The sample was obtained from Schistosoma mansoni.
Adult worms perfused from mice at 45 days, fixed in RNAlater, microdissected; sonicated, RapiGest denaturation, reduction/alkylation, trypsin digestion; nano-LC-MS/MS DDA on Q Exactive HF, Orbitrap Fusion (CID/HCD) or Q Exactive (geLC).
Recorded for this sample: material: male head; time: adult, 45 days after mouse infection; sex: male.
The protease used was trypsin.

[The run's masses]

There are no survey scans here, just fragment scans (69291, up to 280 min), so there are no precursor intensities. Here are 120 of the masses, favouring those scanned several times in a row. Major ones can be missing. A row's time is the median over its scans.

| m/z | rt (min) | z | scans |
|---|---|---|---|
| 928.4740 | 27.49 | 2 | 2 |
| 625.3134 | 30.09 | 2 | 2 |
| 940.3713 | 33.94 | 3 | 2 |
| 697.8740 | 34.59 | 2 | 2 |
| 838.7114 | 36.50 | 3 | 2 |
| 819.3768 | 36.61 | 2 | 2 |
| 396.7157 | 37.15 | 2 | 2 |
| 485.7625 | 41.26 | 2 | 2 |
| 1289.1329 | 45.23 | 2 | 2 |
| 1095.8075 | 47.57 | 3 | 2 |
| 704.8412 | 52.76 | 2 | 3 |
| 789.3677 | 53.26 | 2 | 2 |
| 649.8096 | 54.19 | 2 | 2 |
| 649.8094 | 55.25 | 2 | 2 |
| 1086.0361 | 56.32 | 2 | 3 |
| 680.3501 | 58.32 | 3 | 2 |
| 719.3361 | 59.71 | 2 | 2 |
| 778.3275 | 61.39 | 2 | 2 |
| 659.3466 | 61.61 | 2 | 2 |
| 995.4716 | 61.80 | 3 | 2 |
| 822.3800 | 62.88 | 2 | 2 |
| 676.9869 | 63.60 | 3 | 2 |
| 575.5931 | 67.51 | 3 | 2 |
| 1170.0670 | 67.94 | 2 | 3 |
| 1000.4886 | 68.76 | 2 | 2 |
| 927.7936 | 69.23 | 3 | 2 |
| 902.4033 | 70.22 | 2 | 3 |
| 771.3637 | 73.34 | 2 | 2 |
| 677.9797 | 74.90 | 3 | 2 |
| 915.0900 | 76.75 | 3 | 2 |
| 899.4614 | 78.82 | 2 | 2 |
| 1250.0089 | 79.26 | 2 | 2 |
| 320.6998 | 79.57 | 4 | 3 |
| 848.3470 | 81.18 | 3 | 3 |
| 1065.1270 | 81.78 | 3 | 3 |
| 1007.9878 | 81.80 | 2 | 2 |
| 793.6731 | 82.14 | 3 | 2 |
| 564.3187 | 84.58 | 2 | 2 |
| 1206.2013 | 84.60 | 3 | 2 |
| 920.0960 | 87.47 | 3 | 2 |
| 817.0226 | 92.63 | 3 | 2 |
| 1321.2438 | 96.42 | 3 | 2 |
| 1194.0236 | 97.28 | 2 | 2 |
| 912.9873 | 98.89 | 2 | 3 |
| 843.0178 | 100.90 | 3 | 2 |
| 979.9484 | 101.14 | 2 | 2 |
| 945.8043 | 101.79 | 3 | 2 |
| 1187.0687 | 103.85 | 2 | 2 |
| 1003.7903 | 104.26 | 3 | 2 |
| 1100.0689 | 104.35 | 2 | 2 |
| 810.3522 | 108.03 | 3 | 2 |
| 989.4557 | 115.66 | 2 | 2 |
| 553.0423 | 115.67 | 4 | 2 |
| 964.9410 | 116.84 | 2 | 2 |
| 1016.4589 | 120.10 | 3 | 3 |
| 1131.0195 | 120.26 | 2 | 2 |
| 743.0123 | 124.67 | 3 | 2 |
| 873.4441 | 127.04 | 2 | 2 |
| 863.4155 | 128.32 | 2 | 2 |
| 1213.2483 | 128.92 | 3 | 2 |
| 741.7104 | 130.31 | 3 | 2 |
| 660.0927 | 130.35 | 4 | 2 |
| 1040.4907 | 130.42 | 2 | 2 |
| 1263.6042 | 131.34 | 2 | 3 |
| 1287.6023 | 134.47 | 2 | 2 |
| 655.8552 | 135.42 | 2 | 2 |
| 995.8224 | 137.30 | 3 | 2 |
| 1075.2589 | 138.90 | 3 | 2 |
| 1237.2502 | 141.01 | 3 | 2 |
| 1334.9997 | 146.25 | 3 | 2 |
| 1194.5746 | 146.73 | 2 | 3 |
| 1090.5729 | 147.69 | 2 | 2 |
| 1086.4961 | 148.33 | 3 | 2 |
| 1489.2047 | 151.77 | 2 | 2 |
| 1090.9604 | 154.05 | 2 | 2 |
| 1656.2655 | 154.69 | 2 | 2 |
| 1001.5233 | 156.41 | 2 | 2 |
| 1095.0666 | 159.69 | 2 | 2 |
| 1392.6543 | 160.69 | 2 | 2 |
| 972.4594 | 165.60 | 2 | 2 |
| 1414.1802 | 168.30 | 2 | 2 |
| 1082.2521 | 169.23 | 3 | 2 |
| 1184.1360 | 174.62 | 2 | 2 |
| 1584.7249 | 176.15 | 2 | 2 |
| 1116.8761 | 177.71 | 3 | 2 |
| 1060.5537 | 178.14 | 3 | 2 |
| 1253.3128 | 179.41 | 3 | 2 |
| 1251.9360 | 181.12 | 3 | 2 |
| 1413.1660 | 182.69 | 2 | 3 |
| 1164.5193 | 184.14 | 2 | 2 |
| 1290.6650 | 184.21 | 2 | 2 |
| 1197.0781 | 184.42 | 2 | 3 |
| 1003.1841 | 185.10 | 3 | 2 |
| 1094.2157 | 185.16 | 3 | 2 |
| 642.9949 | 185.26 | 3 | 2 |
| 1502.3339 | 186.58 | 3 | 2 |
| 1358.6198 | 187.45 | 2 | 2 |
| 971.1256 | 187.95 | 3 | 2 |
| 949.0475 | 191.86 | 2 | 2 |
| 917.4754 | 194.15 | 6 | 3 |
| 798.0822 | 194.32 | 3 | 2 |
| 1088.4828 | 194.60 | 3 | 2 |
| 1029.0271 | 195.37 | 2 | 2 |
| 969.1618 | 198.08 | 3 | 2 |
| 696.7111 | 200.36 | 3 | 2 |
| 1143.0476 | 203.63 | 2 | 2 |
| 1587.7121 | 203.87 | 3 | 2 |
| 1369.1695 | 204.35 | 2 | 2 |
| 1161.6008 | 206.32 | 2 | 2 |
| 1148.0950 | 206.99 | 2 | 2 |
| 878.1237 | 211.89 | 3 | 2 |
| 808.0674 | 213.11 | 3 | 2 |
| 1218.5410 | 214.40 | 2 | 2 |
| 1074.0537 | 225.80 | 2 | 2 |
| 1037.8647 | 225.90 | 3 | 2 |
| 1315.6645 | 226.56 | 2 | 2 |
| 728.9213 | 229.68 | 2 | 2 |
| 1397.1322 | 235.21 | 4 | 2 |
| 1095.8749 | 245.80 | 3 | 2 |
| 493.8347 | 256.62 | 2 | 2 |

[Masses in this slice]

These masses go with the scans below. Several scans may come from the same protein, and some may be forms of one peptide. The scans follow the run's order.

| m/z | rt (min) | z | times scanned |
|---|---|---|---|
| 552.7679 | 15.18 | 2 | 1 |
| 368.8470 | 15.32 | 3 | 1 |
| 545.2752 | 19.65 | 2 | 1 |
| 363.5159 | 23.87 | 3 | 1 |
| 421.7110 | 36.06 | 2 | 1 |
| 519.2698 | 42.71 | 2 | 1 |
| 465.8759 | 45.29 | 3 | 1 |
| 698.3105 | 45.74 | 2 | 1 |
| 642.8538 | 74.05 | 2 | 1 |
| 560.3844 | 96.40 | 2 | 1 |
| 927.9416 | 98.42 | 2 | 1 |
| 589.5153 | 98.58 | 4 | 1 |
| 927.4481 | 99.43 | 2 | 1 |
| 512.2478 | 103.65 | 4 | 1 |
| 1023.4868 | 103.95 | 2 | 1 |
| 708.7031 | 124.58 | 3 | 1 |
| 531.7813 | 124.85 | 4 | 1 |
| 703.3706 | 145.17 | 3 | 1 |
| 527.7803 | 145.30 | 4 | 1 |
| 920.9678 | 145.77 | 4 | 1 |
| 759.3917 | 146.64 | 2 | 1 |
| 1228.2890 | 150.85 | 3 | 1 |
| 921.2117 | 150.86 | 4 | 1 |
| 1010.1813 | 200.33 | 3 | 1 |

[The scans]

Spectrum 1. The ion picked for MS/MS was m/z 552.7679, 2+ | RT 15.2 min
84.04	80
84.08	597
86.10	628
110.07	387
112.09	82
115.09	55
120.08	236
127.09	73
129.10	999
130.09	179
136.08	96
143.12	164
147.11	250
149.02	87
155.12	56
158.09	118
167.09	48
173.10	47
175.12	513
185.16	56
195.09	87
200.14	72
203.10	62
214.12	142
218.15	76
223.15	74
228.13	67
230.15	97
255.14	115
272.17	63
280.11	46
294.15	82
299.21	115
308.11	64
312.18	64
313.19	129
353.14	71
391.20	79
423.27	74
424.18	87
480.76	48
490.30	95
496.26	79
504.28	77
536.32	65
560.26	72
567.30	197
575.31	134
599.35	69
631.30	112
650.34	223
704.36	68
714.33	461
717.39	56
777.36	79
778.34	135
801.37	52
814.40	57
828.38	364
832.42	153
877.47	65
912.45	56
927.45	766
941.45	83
Fragment assignments:
175.12 y1
312.18 y2
560.26 y4
631.30 y5
778.34 y6
214.12 b3
158.09 y1-NH3
496.26 y4-CH4SO
567.30 y5-CH4SO
714.33 y6-CH4SO
129.10 a2
228.13 GGI internal
86.10 imm. L/I
110.07 imm. H
112.09 imm. R-NH3
Peptide call: VGGIM[Oxidation]ATM[Oxidation]HR
Assignment confidence: 99%
Protein: PwLAP aminopeptidase (M17 family) (A0A5K4F847)

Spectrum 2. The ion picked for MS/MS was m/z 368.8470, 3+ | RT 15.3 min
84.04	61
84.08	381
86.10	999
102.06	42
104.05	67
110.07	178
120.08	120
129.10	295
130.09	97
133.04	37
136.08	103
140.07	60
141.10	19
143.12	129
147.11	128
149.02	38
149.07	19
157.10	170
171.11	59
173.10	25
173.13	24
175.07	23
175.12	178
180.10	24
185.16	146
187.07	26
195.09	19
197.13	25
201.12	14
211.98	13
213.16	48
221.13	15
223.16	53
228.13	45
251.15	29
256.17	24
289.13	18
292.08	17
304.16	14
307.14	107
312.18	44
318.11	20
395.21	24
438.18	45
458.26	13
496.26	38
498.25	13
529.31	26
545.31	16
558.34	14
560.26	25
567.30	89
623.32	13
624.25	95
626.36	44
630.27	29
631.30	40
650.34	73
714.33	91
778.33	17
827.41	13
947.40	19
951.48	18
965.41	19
Same neutral mass as scan 1, in a different charge state and at about the same time. Recurring here: scan 1's y1, y2, y4, y5 and y6.
Fragment assignments:
175.12 y1
312.18 y2
560.26 y4
631.30 y5
778.33 y6
157.10 b2
395.21 y3-CH4SO
496.26 y4-CH4SO
567.30 y5-CH4SO
307.14 y5-H2O++
714.33 y6-CH4SO
129.10 a2
143.12 GI-CO internal
171.11 GI internal
228.13 GGI internal
86.10 imm. L/I
104.05 imm. M
110.07 imm. H
Peptide call: VGGIM[Oxidation]ATM[Oxidation]HR
Assignment confidence: 99%
Protein: PwLAP aminopeptidase (M17 family) (A0A5K4F847)

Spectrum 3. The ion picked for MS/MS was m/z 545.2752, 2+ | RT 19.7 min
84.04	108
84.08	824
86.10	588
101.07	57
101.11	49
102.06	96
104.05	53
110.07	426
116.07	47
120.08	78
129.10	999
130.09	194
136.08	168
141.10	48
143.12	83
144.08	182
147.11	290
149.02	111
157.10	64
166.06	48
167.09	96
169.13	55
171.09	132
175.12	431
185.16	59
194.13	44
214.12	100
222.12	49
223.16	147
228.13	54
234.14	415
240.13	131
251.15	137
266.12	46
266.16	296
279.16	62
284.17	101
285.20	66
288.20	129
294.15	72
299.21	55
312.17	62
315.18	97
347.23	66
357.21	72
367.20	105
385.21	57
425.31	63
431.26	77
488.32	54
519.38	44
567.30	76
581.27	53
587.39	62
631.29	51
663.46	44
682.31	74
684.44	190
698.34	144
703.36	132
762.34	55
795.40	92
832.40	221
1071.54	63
Fragment assignments:
175.12 y1
631.29 y5
762.34 y6
157.10 b2
214.12 b3
567.30 y5-CH4SO
698.34 y6-CH4SO
129.10 a2
228.13 GGI internal
86.10 imm. L/I
104.05 imm. M
110.07 imm. H
Peptide call: VGGIMATM[Oxidation]HR as its M+1 isotope
Assignment confidence: 55%
Close rivals: VGGIM[Oxidation]ATMHR as its M+1 isotope, 10%; KEYYMSLR, 10%; another sequence or form, 25%
Protein: PwLAP aminopeptidase (M17 family) (A0A5K4F847), if the peptide is right

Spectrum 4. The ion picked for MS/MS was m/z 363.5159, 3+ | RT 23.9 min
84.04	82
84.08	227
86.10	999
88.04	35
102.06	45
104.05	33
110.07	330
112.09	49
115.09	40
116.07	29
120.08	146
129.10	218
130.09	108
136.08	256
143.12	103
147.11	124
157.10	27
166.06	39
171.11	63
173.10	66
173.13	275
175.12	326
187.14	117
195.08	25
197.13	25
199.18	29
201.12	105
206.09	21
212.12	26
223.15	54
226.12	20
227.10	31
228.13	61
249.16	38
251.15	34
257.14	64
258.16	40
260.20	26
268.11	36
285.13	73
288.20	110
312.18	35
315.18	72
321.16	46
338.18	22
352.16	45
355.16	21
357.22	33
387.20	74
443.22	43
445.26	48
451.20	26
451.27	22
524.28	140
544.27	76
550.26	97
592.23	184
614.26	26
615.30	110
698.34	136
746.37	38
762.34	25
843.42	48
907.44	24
Compared with scan 2, the neutral mass is about 15.99 Da lighter. Shared peaks include scan 2's b2, y1 and y2. Shifted by that mass: scan 2's y4 to 544.27, y5 to 615.30, y6 to 762.34.
Fragment assignments:
175.12 y1
312.18 y2
443.22 y3
544.27 y4
615.30 y5
762.34 y6
157.10 b2
698.34 y6-CH4SO
129.10 a2
228.13 GGI internal
86.10 imm. L/I
104.05 imm. M
110.07 imm. H
112.09 imm. R-NH3
Peptide call: VGGIM[Oxidation]ATMHR
Assignment confidence: 99%
Protein: PwLAP aminopeptidase (M17 family) (A0A5K4F847)

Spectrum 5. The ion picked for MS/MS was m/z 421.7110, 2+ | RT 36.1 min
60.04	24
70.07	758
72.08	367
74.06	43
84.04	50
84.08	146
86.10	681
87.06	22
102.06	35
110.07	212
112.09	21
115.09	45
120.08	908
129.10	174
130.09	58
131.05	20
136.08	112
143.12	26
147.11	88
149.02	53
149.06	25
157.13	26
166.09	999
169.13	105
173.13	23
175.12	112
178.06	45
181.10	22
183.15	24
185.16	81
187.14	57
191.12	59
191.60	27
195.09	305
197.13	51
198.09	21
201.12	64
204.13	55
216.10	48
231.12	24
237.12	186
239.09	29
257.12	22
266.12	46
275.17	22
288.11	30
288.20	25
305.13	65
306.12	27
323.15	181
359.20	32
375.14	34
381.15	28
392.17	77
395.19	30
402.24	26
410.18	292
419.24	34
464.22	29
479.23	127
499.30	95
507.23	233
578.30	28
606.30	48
Fragment assignments:
166.09 y1
237.12 y2
195.09 b2
323.15 b3
410.18 b4
507.23 b5
606.30 b6
305.13 b3-H2O
306.12 b3-NH3
392.17 b4-H2O
479.23 a5
578.30 a6
169.13 PV-CO internal
197.13 PV internal
198.09 QS-H2O internal
216.10 QS internal
266.12 HQ internal
60.04 imm. S
70.07 imm. P
72.08 imm. V
84.04 imm. Q-NH3
110.07 imm. H
120.08 imm. F
Peptide call: GHQSPVAF
Assignment confidence: 98%
Protein: PwLAP aminopeptidase (M17 family) (A0A5K4F847)

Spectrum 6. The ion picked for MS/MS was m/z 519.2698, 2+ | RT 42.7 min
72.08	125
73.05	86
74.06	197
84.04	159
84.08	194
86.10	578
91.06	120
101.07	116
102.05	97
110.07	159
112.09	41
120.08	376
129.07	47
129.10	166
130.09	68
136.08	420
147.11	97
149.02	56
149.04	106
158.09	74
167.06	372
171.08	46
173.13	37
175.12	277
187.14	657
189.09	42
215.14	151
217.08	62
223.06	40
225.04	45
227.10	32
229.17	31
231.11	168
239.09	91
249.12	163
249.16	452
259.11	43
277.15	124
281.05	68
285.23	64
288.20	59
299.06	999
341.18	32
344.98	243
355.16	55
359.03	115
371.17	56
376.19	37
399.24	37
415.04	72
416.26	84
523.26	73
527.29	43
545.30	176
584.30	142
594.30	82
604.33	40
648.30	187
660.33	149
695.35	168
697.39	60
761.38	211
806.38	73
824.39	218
Fragment assignments:
147.11 y1
648.30 y5
761.38 y6
277.15 b2
129.10 y1-H2O
130.09 y1-NH3
584.30 y5-CH4SO
697.39 y6-CH4SO
249.16 a2
355.16 PEQ internal
84.04 imm. E-H2O
84.08 imm. K-NH3
86.10 imm. L/I
101.07 imm. Q
102.05 imm. E
136.08 imm. Y
Peptide call: YILPEQM[Oxidation]K
Assignment confidence: 90%
Protein: PwLAP aminopeptidase (M17 family) (A0A5K4F847)

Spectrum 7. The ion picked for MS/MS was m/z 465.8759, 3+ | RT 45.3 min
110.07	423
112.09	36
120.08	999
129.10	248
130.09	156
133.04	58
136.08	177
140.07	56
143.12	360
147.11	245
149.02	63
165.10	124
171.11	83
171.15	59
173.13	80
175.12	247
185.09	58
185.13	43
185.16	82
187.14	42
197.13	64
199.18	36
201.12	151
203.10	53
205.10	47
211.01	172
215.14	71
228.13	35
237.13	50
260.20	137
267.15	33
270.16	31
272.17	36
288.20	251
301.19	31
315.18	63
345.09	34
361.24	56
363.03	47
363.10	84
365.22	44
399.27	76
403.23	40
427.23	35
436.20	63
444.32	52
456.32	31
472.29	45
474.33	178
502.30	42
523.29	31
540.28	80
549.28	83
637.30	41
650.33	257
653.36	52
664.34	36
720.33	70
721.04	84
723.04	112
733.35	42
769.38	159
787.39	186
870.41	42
Fragment assignments:
175.12 y1
436.20 y3
549.28 y4
650.33 y5
787.39 y6
769.38 y6-H2O
345.09 C[Carbamidomethyl]SD-H2O internal
363.10 C[Carbamidomethyl]SD internal
110.07 imm. H
112.09 imm. R-NH3
120.08 imm. F
133.04 imm. C(cam)
Peptide call: FC[Carbamidomethyl]SDVHTLTC[Carbamidomethyl]R
Assignment confidence: 99%
Protein: PwLAP aminopeptidase (M17 family) (A0A5K4F847)

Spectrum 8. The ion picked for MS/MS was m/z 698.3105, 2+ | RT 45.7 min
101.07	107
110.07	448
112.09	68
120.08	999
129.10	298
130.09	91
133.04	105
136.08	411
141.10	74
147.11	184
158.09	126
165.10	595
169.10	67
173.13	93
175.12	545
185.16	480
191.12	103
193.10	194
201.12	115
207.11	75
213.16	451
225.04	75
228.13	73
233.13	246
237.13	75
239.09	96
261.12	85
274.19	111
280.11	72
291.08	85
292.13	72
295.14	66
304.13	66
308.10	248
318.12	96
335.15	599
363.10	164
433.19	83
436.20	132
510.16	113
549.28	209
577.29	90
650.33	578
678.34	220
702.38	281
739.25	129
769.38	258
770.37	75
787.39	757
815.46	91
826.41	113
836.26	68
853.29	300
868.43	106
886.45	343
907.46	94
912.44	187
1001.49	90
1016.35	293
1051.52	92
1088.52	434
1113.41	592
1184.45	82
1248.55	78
The same neutral mass as scan 7, at another charge and at about the same time. The peaks in common include that scan's y1, y3, y4, y5 and y6.
Fragment assignments:
175.12 y1
335.15 y2
436.20 y3
549.28 y4
650.33 y5
787.39 y6
886.45 y7
1001.49 y8
1088.52 y9
1248.55 y10
308.10 b2
510.16 b4
158.09 y1-NH3
318.12 y2-NH3
769.38 y6-H2O
770.37 y6-NH3
280.11 a2
237.13 VH internal
363.10 C[Carbamidomethyl]SD internal
110.07 imm. H
112.09 imm. R-NH3
120.08 imm. F
133.04 imm. C(cam)
Peptide call: FC[Carbamidomethyl]SDVHTLTC[Carbamidomethyl]R
Assignment confidence: 99%
Protein: PwLAP aminopeptidase (M17 family) (A0A5K4F847)
Likely also present: VLAPYNC[Carbamidomethyl]EDC[Carbamidomethyl]R (2+), giving b2 213.16, y5 739.25, y6 853.29, y7 1016.35, y8 1113.41, y9 1184.45

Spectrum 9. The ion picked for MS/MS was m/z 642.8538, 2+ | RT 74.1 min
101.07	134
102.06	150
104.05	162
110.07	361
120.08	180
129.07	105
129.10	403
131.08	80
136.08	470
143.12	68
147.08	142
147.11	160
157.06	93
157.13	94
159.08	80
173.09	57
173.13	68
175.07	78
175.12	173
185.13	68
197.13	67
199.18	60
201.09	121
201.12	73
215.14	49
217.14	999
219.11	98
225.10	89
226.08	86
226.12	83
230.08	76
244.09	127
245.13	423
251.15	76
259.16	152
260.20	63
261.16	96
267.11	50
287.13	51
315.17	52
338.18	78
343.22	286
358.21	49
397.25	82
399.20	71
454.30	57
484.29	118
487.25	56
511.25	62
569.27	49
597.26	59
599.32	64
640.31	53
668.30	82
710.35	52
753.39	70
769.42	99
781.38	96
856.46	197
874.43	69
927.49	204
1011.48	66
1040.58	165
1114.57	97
Fragment assignments:
147.11 y1
260.20 y2
397.25 y3
484.29 y4
599.32 y5
769.42 y7
856.46 y8
927.49 y9
1040.58 y10
245.13 b2
358.21 b3
129.10 y1-H2O
217.14 a2
338.18 SHL internal
104.05 imm. M
110.07 imm. H
Peptide call: MIIASGLDSHLK
Assignment confidence: 99%
Protein: PwLAP aminopeptidase (M17 family) (A0A5K4F847)

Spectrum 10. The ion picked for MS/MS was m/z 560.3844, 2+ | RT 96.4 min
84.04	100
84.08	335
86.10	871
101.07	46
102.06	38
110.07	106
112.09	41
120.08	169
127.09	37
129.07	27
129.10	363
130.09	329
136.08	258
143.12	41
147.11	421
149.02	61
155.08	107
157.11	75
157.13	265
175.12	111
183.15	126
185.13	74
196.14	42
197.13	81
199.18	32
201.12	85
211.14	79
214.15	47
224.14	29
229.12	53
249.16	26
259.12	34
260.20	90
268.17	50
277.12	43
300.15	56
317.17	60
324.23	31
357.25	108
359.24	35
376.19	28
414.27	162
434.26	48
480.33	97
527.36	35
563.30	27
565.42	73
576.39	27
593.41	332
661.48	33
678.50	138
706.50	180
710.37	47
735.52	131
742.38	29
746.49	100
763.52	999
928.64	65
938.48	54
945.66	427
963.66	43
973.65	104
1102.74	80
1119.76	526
Fragment assignments:
147.11 y1
260.20 y2
357.25 y3
414.27 y4
527.36 y5
963.66 y9
480.33 b4
593.41 b5
706.50 b6
763.52 b7
973.65 b9
129.10 y1-H2O
130.09 y1-NH3
576.39 b5-NH3
746.49 b7-NH3
565.42 a5
678.50 a6
735.52 a7
945.66 a9
1119.76 precursor
127.09 GP-CO internal
155.08 GP internal
183.15 PL-CO internal
211.14 PL internal
268.17 LGP internal
324.23 PLL internal
84.08 imm. K-NH3
86.10 imm. L/I
112.09 imm. R-NH3
Peptide call: RPLLLLGPLK
Assignment confidence: 99%
Protein: PwLAP aminopeptidase (M17 family) (A0A5K4F847)

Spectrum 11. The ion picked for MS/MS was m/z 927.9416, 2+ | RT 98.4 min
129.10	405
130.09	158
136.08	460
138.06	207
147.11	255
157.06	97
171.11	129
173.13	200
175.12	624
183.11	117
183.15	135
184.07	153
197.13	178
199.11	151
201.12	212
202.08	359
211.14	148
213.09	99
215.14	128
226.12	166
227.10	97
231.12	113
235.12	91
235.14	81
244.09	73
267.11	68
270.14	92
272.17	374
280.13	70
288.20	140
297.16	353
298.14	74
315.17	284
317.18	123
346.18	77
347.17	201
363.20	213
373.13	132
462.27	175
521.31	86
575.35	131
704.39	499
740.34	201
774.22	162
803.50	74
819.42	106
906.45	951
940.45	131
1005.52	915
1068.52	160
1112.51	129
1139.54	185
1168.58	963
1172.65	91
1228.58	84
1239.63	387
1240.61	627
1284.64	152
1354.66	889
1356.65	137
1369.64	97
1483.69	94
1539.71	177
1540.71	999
Fragment assignments:
175.12 y1
363.20 y3
462.27 y4
575.35 y5
704.39 y6
819.42 y7
906.45 y8
1005.52 y9
1168.58 y10
1239.63 y11
1354.66 y12
1483.69 y13
1540.71 y14
202.08 b2
315.17 b3
346.18 y3-NH3
184.07 b2-H2O
297.16 b3-H2O
298.14 b3-NH3
171.11 IG internal
173.13 SI-CO internal
183.11 SI-H2O internal
201.12 SI internal
373.13 GEN[Deamidated]A internal
136.08 imm. Y
Peptide call: NSIGEN[Deamidated]AYVSDEIVTSR
Assignment confidence: 98%
Protein: PwLAP aminopeptidase (M17 family) (A0A5K4F847)

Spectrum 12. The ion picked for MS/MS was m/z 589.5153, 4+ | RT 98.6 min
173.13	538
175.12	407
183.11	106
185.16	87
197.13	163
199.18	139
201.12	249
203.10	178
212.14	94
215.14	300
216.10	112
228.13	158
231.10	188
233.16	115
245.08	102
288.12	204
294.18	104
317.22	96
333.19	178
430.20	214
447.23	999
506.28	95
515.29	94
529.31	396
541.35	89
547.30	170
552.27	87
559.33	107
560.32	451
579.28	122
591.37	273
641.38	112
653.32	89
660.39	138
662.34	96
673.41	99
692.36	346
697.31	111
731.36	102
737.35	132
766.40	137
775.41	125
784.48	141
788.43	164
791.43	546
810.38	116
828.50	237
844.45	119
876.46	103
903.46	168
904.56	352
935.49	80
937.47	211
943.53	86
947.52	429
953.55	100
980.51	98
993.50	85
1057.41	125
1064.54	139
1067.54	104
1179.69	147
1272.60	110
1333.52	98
Fragment assignments:
175.12 y1
333.19 y3
447.23 y4
560.32 y5
673.41 y6
788.43 y7
245.08 b2
1333.52 b11
430.20 y4-NH3
1057.41 b9-H2O
Peptide call: EDYDAHKTDEEYADLLNSAR
Assignment confidence: 90%
Protein: PwLAP aminopeptidase (M17 family) (A0A5K4F847)

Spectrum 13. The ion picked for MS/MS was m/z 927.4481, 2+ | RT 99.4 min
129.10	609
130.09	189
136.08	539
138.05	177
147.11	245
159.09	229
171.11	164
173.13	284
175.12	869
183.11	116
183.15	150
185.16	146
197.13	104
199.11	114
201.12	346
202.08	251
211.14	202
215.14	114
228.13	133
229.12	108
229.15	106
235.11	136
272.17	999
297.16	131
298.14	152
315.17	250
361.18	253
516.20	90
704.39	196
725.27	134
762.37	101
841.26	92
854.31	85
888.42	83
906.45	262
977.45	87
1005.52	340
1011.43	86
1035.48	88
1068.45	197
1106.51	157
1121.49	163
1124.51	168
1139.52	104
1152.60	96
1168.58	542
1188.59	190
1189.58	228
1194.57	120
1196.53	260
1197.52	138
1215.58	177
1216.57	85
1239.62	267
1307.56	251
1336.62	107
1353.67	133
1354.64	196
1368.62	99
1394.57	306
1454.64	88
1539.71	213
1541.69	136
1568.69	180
Against scan 11, the neutral mass is about 0.99 Da lighter. Recurring here: that scan's b2, b3, y1, y6, y8, y9, y10 and y11. Moved by the same mass: that scan's y12 to 1353.67, y14 to 1539.71.
Fragment assignments:
175.12 y1
704.39 y6
906.45 y8
1005.52 y9
1168.58 y10
1239.62 y11
1353.67 y12
1539.71 y14
202.08 b2
315.17 b3
1035.48 b10
297.16 b3-H2O
298.14 b3-NH3
136.08 imm. Y
Peptide call: NSIGENAYVSDEIVTSR
Assignment confidence: 99%
Protein: PwLAP aminopeptidase (M17 family) (A0A5K4F847)

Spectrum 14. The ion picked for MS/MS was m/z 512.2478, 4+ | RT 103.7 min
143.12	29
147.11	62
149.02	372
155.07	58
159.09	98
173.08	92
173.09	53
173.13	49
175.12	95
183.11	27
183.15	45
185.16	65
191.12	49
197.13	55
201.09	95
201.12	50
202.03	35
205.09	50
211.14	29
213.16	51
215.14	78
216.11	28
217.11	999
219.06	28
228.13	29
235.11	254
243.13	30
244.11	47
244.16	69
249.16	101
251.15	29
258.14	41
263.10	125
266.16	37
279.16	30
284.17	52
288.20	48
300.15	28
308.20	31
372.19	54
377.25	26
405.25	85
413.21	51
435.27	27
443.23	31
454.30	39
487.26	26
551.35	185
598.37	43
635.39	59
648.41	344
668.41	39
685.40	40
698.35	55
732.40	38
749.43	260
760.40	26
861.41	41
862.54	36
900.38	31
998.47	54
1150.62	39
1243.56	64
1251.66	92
Fragment assignments:
147.11 y1
413.21 y3
698.35 y6
861.41 y7
998.47 y8
1243.56 y11
201.09 b2
300.15 b3
258.14 y2-H2O
173.09 a2
159.09 imm. W
Peptide call: AEVLGWFSGTHYAVDHEK
Assignment confidence: 90%
Protein: PwLAP aminopeptidase (M17 family) (A0A5K4F847)

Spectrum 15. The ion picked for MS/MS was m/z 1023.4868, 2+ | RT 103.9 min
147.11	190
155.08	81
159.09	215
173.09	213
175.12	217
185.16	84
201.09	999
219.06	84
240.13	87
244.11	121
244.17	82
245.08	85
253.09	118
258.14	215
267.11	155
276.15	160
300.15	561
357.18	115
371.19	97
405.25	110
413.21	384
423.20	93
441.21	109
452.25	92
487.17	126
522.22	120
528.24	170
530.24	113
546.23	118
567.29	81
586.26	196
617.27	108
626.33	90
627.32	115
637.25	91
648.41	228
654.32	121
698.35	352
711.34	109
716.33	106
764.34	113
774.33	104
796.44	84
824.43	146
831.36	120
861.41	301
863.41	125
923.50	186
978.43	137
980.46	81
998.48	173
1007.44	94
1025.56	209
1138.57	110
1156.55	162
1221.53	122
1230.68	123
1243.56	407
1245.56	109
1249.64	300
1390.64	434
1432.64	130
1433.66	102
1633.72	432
Same neutral mass as scan 14, in a different charge state and at about the same time. Recurring here: scan 14's b2, b3, y1, y3, y6, y7, y8 and y11.
Fragment assignments:
147.11 y1
276.15 y2
413.21 y3
528.24 y4
698.35 y6
861.41 y7
998.48 y8
1243.56 y11
1390.64 y12
1633.72 y14
201.09 b2
300.15 b3
258.14 y2-H2O
980.46 y8-H2O
452.25 b5-H2O
173.09 a2
244.11 GW internal
253.09 DH internal
267.11 HE internal
423.20 AVDH internal
159.09 imm. W
Peptide call: AEVLGWFSGTHYAVDHEK
Assignment confidence: 99%
Protein: PwLAP aminopeptidase (M17 family) (A0A5K4F847)

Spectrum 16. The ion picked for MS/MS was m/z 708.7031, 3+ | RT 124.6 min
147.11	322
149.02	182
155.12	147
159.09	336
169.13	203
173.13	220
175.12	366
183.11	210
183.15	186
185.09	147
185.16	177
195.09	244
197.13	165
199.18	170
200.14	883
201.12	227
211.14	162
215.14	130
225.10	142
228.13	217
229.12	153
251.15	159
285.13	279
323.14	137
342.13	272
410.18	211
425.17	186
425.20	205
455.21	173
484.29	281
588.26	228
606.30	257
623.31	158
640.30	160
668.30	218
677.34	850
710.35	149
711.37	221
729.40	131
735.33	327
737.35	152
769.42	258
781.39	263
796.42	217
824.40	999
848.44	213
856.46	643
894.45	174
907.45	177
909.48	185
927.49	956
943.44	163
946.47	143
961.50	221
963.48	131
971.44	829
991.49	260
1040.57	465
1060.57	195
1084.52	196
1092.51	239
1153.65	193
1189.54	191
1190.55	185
Against scan 9, this peptide measures about 839.39 Da heavier. Recurring here: that scan's y1, y4, y7, y8, y9 and y10. Shifted by that mass: scan 9's b2 to 1084.52 (b10 here).
Fragment assignments:
147.11 y1
484.29 y4
769.42 y7
856.46 y8
927.49 y9
1040.57 y10
1153.65 y11
195.09 b2
323.14 b3
410.18 b4
606.30 b6
677.34 b7
824.40 b8
971.44 b9
1084.52 b10
909.48 y9-H2O
907.45 b9-CH4SO
943.44 a9
169.13 PV-CO internal
185.09 SP internal
197.13 PV internal
201.12 LD-CO internal
225.10 SH internal
229.12 LD internal
251.15 HL internal
Peptide call: GHQSPVAFM[Oxidation]IIASGLDSHLK
Assignment confidence: 99%
Protein: PwLAP aminopeptidase (M17 family) (A0A5K4F847)

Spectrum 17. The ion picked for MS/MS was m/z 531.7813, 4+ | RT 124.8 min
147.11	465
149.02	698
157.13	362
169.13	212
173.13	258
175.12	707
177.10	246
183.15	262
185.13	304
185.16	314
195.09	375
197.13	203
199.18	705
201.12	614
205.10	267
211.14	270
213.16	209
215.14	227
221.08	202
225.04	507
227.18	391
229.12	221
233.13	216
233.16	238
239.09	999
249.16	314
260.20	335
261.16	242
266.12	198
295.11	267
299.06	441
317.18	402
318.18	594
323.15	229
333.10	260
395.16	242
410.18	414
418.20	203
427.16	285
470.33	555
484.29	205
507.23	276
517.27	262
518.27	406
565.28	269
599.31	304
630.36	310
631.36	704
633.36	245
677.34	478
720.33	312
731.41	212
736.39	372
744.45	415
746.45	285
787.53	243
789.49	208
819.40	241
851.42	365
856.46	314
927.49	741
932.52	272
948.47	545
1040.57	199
Same neutral mass as scan 16, in a different charge state and at about the same time. Shared peaks include that scan's b2, b3, b4, b7, y4, y8, y9 and y10.
Fragment assignments:
260.20 y2
484.29 y4
599.31 y5
856.46 y8
927.49 y9
1040.57 y10
195.09 b2
323.15 b3
410.18 b4
507.23 b5
677.34 b7
Peptide call: GHQSPVAFM[Oxidation]IIASGLDSHLK
Assignment confidence: 90%
Protein: PwLAP aminopeptidase (M17 family) (A0A5K4F847)
Likely also present: GFLLLVEGGR (2+), giving y1 175.12, b2 205.10, b3 318.18, y4 418.20, y5 517.27, y6 630.36

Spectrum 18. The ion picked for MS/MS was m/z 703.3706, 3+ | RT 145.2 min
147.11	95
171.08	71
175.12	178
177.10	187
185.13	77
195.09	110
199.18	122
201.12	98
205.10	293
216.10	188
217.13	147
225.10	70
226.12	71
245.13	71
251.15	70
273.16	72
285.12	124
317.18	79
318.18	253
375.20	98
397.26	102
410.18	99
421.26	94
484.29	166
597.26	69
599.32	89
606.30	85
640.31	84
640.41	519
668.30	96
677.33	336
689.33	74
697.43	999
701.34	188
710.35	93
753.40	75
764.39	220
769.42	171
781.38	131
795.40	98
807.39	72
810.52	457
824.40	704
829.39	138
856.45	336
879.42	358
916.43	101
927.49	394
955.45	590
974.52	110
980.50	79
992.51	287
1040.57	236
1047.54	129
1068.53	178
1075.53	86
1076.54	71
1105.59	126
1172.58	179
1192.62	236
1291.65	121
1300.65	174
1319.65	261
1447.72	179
Against scan 16, this peptide measures about 16.00 Da lighter. The peaks in common include that scan's b7, b8, y1, y4, y7, y8, y9 and y10. Moved by the same mass: scan 16's b9 to 955.45, b10 to 1068.53.
Fragment assignments:
147.11 y1
397.26 y3
484.29 y4
599.32 y5
769.42 y7
856.45 y8
927.49 y9
1040.57 y10
195.09 b2
410.18 b4
606.30 b6
677.33 b7
824.40 b8
955.45 b9
1068.53 b10
216.10 ASG internal
318.18 VAF internal
Peptide call: GHQSPVAFMIIASGLDSHLK
Assignment confidence: 99%
Protein: PwLAP aminopeptidase (M17 family) (A0A5K4F847)

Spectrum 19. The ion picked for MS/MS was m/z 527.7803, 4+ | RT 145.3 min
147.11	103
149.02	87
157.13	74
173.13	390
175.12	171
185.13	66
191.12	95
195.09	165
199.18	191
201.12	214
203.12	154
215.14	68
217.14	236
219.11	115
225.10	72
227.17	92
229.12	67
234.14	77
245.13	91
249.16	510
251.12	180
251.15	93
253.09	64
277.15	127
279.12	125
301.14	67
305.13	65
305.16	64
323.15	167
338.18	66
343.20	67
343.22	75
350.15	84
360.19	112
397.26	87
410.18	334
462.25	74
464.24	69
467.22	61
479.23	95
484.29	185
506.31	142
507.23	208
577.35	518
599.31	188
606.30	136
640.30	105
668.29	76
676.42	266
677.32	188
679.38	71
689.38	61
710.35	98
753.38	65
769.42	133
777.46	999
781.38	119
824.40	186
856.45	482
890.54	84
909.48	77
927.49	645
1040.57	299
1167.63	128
The same neutral mass as scan 18, at another charge and at about the same time. Recurring here: that scan's y1, y3, y4, y5, y7, y8, y9 and y10.
Fragment assignments:
147.11 y1
397.26 y3
484.29 y4
599.31 y5
769.42 y7
856.45 y8
927.49 y9
1040.57 y10
195.09 b2
323.15 b3
410.18 b4
507.23 b5
606.30 b6
824.40 b8
909.48 y9-H2O
338.18 SHL internal
350.15 AFM internal
Peptide call: GHQSPVAFMIIASGLDSHLK
Assignment confidence: 99%
Protein: PwLAP aminopeptidase (M17 family) (A0A5K4F847)

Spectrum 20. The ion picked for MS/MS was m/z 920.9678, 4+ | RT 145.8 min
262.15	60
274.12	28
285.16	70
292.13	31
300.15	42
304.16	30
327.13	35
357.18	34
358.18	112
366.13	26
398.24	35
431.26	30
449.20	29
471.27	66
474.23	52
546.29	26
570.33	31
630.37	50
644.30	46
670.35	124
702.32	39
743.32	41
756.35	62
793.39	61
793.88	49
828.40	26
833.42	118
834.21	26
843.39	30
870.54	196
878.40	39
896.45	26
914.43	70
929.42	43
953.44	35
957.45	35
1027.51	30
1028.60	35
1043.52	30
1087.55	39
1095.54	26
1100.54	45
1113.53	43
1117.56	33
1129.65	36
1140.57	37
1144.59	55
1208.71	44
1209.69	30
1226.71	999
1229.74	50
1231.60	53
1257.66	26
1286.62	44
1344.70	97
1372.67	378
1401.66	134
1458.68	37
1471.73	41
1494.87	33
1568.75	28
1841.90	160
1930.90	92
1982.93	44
Fragment assignments:
262.15 y2
870.54 y8
1028.60 y10
1129.65 y11
1226.71 y12
1286.62 b11
1401.66 b12
793.39 b14++
1930.90 b18
644.30 b18+++
1140.57 b33+++
1208.71 y12-H2O
1209.69 y12-NH3
327.13 b3-H2O
1568.75 b14-NH3
828.40 b15-NH3++
957.45 b18-NH3++
300.15 DIA internal
357.18 PTGT internal
546.29 PLAYT internal
Peptide call: NTEKPLAYTHMDIASSNGPC[Carbamidomethyl]PGIPTGTPILTLASR
Assignment confidence: 90%
Protein: PwLAP aminopeptidase (M17 family) (A0A5K4F847)

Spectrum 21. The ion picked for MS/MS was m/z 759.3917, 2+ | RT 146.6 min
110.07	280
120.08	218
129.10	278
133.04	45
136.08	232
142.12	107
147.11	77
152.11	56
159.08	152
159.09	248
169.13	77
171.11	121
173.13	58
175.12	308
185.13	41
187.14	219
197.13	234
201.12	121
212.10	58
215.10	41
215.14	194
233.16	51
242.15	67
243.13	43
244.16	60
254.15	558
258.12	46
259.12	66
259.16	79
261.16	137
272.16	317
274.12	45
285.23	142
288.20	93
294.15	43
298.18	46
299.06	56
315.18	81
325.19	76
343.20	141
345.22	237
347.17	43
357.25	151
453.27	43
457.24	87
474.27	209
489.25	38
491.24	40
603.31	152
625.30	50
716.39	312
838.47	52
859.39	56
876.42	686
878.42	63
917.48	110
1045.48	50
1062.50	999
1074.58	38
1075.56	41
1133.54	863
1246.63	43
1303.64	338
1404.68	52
Fragment assignments:
175.12 y1
288.20 y2
345.22 y3
474.27 y4
603.31 y5
716.39 y6
876.42 y7
1062.50 y8
1133.54 y9
1303.64 y11
215.14 b2
272.16 b3
457.24 y4-NH3
859.39 y7-NH3
1045.48 y8-NH3
197.13 b2-H2O
254.15 b3-H2O
187.14 a2
244.16 a3
159.08 TG internal
171.11 GL internal
185.13 LA internal
242.15 GLA internal
243.13 LE internal
258.12 AW internal
274.12 C[Carbamidomethyl]L internal
343.20 TGLA internal
133.04 imm. C(cam)
159.09 imm. W
Peptide call: LTGLAWC[Carbamidomethyl]LEEGLR
Assignment confidence: 99%
Protein: PwLAP aminopeptidase (M17 family) (A0A5K4F847)

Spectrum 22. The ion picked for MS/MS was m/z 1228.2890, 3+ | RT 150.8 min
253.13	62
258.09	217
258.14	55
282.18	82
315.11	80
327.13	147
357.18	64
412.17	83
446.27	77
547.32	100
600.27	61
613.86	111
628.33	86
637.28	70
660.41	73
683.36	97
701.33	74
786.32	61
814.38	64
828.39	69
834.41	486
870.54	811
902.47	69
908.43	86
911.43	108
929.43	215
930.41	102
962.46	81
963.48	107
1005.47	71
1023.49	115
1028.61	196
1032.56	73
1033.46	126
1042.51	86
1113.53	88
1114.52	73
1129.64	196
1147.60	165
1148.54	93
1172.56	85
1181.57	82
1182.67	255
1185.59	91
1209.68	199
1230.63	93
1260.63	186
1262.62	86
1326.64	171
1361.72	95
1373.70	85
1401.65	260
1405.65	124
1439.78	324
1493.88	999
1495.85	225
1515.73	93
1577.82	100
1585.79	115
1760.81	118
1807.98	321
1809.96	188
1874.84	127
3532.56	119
Fragment assignments:
446.27 y4
547.32 y5
660.41 y6
870.54 y8
1028.61 y10
1129.64 y11
613.86 y12++
1493.88 y15
1807.98 y18
683.36 b6
1401.65 b12
701.33 b12++
1585.79 b14
1874.84 b17
1209.68 y12-NH3
327.13 b3-H2O
828.39 b15-NH3++
929.43 b17-NH3++
258.09 PC[Carbamidomethyl] internal
258.14 EK internal
282.18 PLA internal
315.11 GPC[Carbamidomethyl] internal
357.18 PTGT internal
412.17 GPC[Carbamidomethyl]P internal
Peptide call: NTEKPLAYTHMDIASSN[Deamidated]GPC[Carbamidomethyl]PGIPTGTPILTLASR as its M+1 isotope
Assignment confidence: 50%
Close rivals: NTEKPLAYTHMDIASSNGPC[Carbamidomethyl]PGIPTGTPILTLASR as its M+2 isotope, 40%
Protein: PwLAP aminopeptidase (M17 family) (A0A5K4F847)

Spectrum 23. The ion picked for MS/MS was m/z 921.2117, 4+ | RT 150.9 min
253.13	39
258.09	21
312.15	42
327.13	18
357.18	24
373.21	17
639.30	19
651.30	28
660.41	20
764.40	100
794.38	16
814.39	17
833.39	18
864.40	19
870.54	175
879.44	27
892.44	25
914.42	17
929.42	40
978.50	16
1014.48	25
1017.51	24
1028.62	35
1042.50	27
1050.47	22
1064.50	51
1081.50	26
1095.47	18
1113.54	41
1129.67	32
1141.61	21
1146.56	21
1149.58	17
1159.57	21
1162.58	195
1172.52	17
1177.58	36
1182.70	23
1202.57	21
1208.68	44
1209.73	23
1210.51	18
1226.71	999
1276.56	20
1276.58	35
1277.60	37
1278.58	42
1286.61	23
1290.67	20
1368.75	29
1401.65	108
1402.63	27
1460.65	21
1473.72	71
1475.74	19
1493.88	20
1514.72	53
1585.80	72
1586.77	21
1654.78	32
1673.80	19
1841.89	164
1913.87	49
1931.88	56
Compared with scan 20, the neutral mass is about 0.98 Da heavier. Recurring here: that scan's b11, b12, y8, y10, y11 and y12. Moved by the same mass: scan 20's b18 to 1931.88.
Fragment assignments:
660.41 y6
870.54 y8
1028.62 y10
1129.67 y11
1226.71 y12
1493.88 y15
1286.61 b11
1401.65 b12
1514.72 b13
1931.88 b18
1208.68 y12-H2O
327.13 b3-H2O
1654.78 b15-H2O
929.42 b17-NH3++
1913.87 b18-H2O
258.09 PC[Carbamidomethyl] internal
357.18 PTGT internal
373.21 TLAS internal
Peptide call: NTEKPLAYTHMDIASSN[Deamidated]GPC[Carbamidomethyl]PGIPTGTPILTLASR
Assignment confidence: 70%
Close rivals: NTEKPLAYTHMDIASSNGPC[Carbamidomethyl]PGIPTGTPILTLASR as its M+1 isotope, 5%; another sequence or form, 25%
Protein: PwLAP aminopeptidase (M17 family) (A0A5K4F847), if the peptide is right

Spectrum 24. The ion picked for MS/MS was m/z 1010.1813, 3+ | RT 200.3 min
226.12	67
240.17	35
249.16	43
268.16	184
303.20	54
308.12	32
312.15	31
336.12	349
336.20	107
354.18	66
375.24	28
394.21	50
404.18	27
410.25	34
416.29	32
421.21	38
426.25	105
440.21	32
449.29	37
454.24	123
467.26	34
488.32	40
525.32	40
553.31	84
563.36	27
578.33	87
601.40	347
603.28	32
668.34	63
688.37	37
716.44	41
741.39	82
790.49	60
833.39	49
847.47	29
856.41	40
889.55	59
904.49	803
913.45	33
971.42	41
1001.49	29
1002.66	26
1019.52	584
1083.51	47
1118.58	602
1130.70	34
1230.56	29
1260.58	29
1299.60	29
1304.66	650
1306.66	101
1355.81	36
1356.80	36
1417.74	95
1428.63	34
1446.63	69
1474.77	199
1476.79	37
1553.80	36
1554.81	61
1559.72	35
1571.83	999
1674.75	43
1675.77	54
Fragment assignments:
303.20 y3
416.29 y4
563.36 y5
790.49 y7
889.55 y8
1130.70 y10
1355.81 y12
336.20 b3
449.29 b4
578.33 b5
741.39 b6
1083.51 b10-NH3
1299.60 b12-NH3
1428.63 b13-NH3
Peptide call: VVHLEYNGSTESEIDPQQLVNLFLVGK
Assignment confidence: 90%
Protein: PwLAP aminopeptidase (M17 family) (A0A5K4F847)

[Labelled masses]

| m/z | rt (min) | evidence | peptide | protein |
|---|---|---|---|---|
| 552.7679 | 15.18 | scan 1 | VGGIM[Oxidation]ATM[Oxidation]HR | PwLAP aminopeptidase (M17 family) (A0A5K4F847) |
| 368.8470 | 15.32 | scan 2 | VGGIM[Oxidation]ATM[Oxidation]HR | PwLAP aminopeptidase (M17 family) (A0A5K4F847) |
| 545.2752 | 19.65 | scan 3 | VGGIMATM[Oxidation]HR as its M+1 isotope (uncertain) | PwLAP aminopeptidase (M17 family) (A0A5K4F847), if the peptide is right |
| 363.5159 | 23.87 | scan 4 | VGGIM[Oxidation]ATMHR | PwLAP aminopeptidase (M17 family) (A0A5K4F847) |
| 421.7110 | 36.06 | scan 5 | GHQSPVAF | PwLAP aminopeptidase (M17 family) (A0A5K4F847) |
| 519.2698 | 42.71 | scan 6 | YILPEQM[Oxidation]K | PwLAP aminopeptidase (M17 family) (A0A5K4F847) |
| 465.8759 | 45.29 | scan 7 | FC[Carbamidomethyl]SDVHTLTC[Carbamidomethyl]R | PwLAP aminopeptidase (M17 family) (A0A5K4F847) |
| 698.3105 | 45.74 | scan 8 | FC[Carbamidomethyl]SDVHTLTC[Carbamidomethyl]R | PwLAP aminopeptidase (M17 family) (A0A5K4F847) |
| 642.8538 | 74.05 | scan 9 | MIIASGLDSHLK | PwLAP aminopeptidase (M17 family) (A0A5K4F847) |
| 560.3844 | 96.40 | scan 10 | RPLLLLGPLK | PwLAP aminopeptidase (M17 family) (A0A5K4F847) |
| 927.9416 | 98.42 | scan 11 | NSIGEN[Deamidated]AYVSDEIVTSR | PwLAP aminopeptidase (M17 family) (A0A5K4F847) |
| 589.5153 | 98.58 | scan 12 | EDYDAHKTDEEYADLLNSAR | PwLAP aminopeptidase (M17 family) (A0A5K4F847) |
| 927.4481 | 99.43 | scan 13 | NSIGENAYVSDEIVTSR | PwLAP aminopeptidase (M17 family) (A0A5K4F847) |
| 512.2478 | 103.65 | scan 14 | AEVLGWFSGTHYAVDHEK | PwLAP aminopeptidase (M17 family) (A0A5K4F847) |
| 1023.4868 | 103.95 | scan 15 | AEVLGWFSGTHYAVDHEK | PwLAP aminopeptidase (M17 family) (A0A5K4F847) |
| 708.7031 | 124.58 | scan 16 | GHQSPVAFM[Oxidation]IIASGLDSHLK | PwLAP aminopeptidase (M17 family) (A0A5K4F847) |
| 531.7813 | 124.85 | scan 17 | GHQSPVAFM[Oxidation]IIASGLDSHLK | PwLAP aminopeptidase (M17 family) (A0A5K4F847) |
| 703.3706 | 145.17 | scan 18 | GHQSPVAFMIIASGLDSHLK | PwLAP aminopeptidase (M17 family) (A0A5K4F847) |
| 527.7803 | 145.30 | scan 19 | GHQSPVAFMIIASGLDSHLK | PwLAP aminopeptidase (M17 family) (A0A5K4F847) |
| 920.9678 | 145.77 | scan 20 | NTEKPLAYTHMDIASSNGPC[Carbamidomethyl]PGIPTGTPILTLASR | PwLAP aminopeptidase (M17 family) (A0A5K4F847) |
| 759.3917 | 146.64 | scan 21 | LTGLAWC[Carbamidomethyl]LEEGLR | PwLAP aminopeptidase (M17 family) (A0A5K4F847) |
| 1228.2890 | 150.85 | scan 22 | NTEKPLAYTHMDIASSN[Deamidated]GPC[Carbamidomethyl]PGIPTGTPILTLASR as its M+1 isotope (uncertain) | PwLAP aminopeptidase (M17 family) (A0A5K4F847) |
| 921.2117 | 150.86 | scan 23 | NTEKPLAYTHMDIASSN[Deamidated]GPC[Carbamidomethyl]PGIPTGTPILTLASR (uncertain) | PwLAP aminopeptidase (M17 family) (A0A5K4F847), if the peptide is right |
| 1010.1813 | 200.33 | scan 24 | VVHLEYNGSTESEIDPQQLVNLFLVGK | PwLAP aminopeptidase (M17 family) (A0A5K4F847) |

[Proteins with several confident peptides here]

- Scans 1, 2, 4, 5, 6, 7, 8, 9, 10, 11, 12, 13, 14, 15, 16, 17, 18, 19, 20, 21, 22 and 24: 13 peptides of PwLAP aminopeptidase (M17 family) (A0A5K4F847). These scans cover residues 84-94, 137-146, 199-229, 289-315, 328-337, 371-387, 479-498 and 507-569 of its 575 residues. Scans 3 and 23 may belong here too.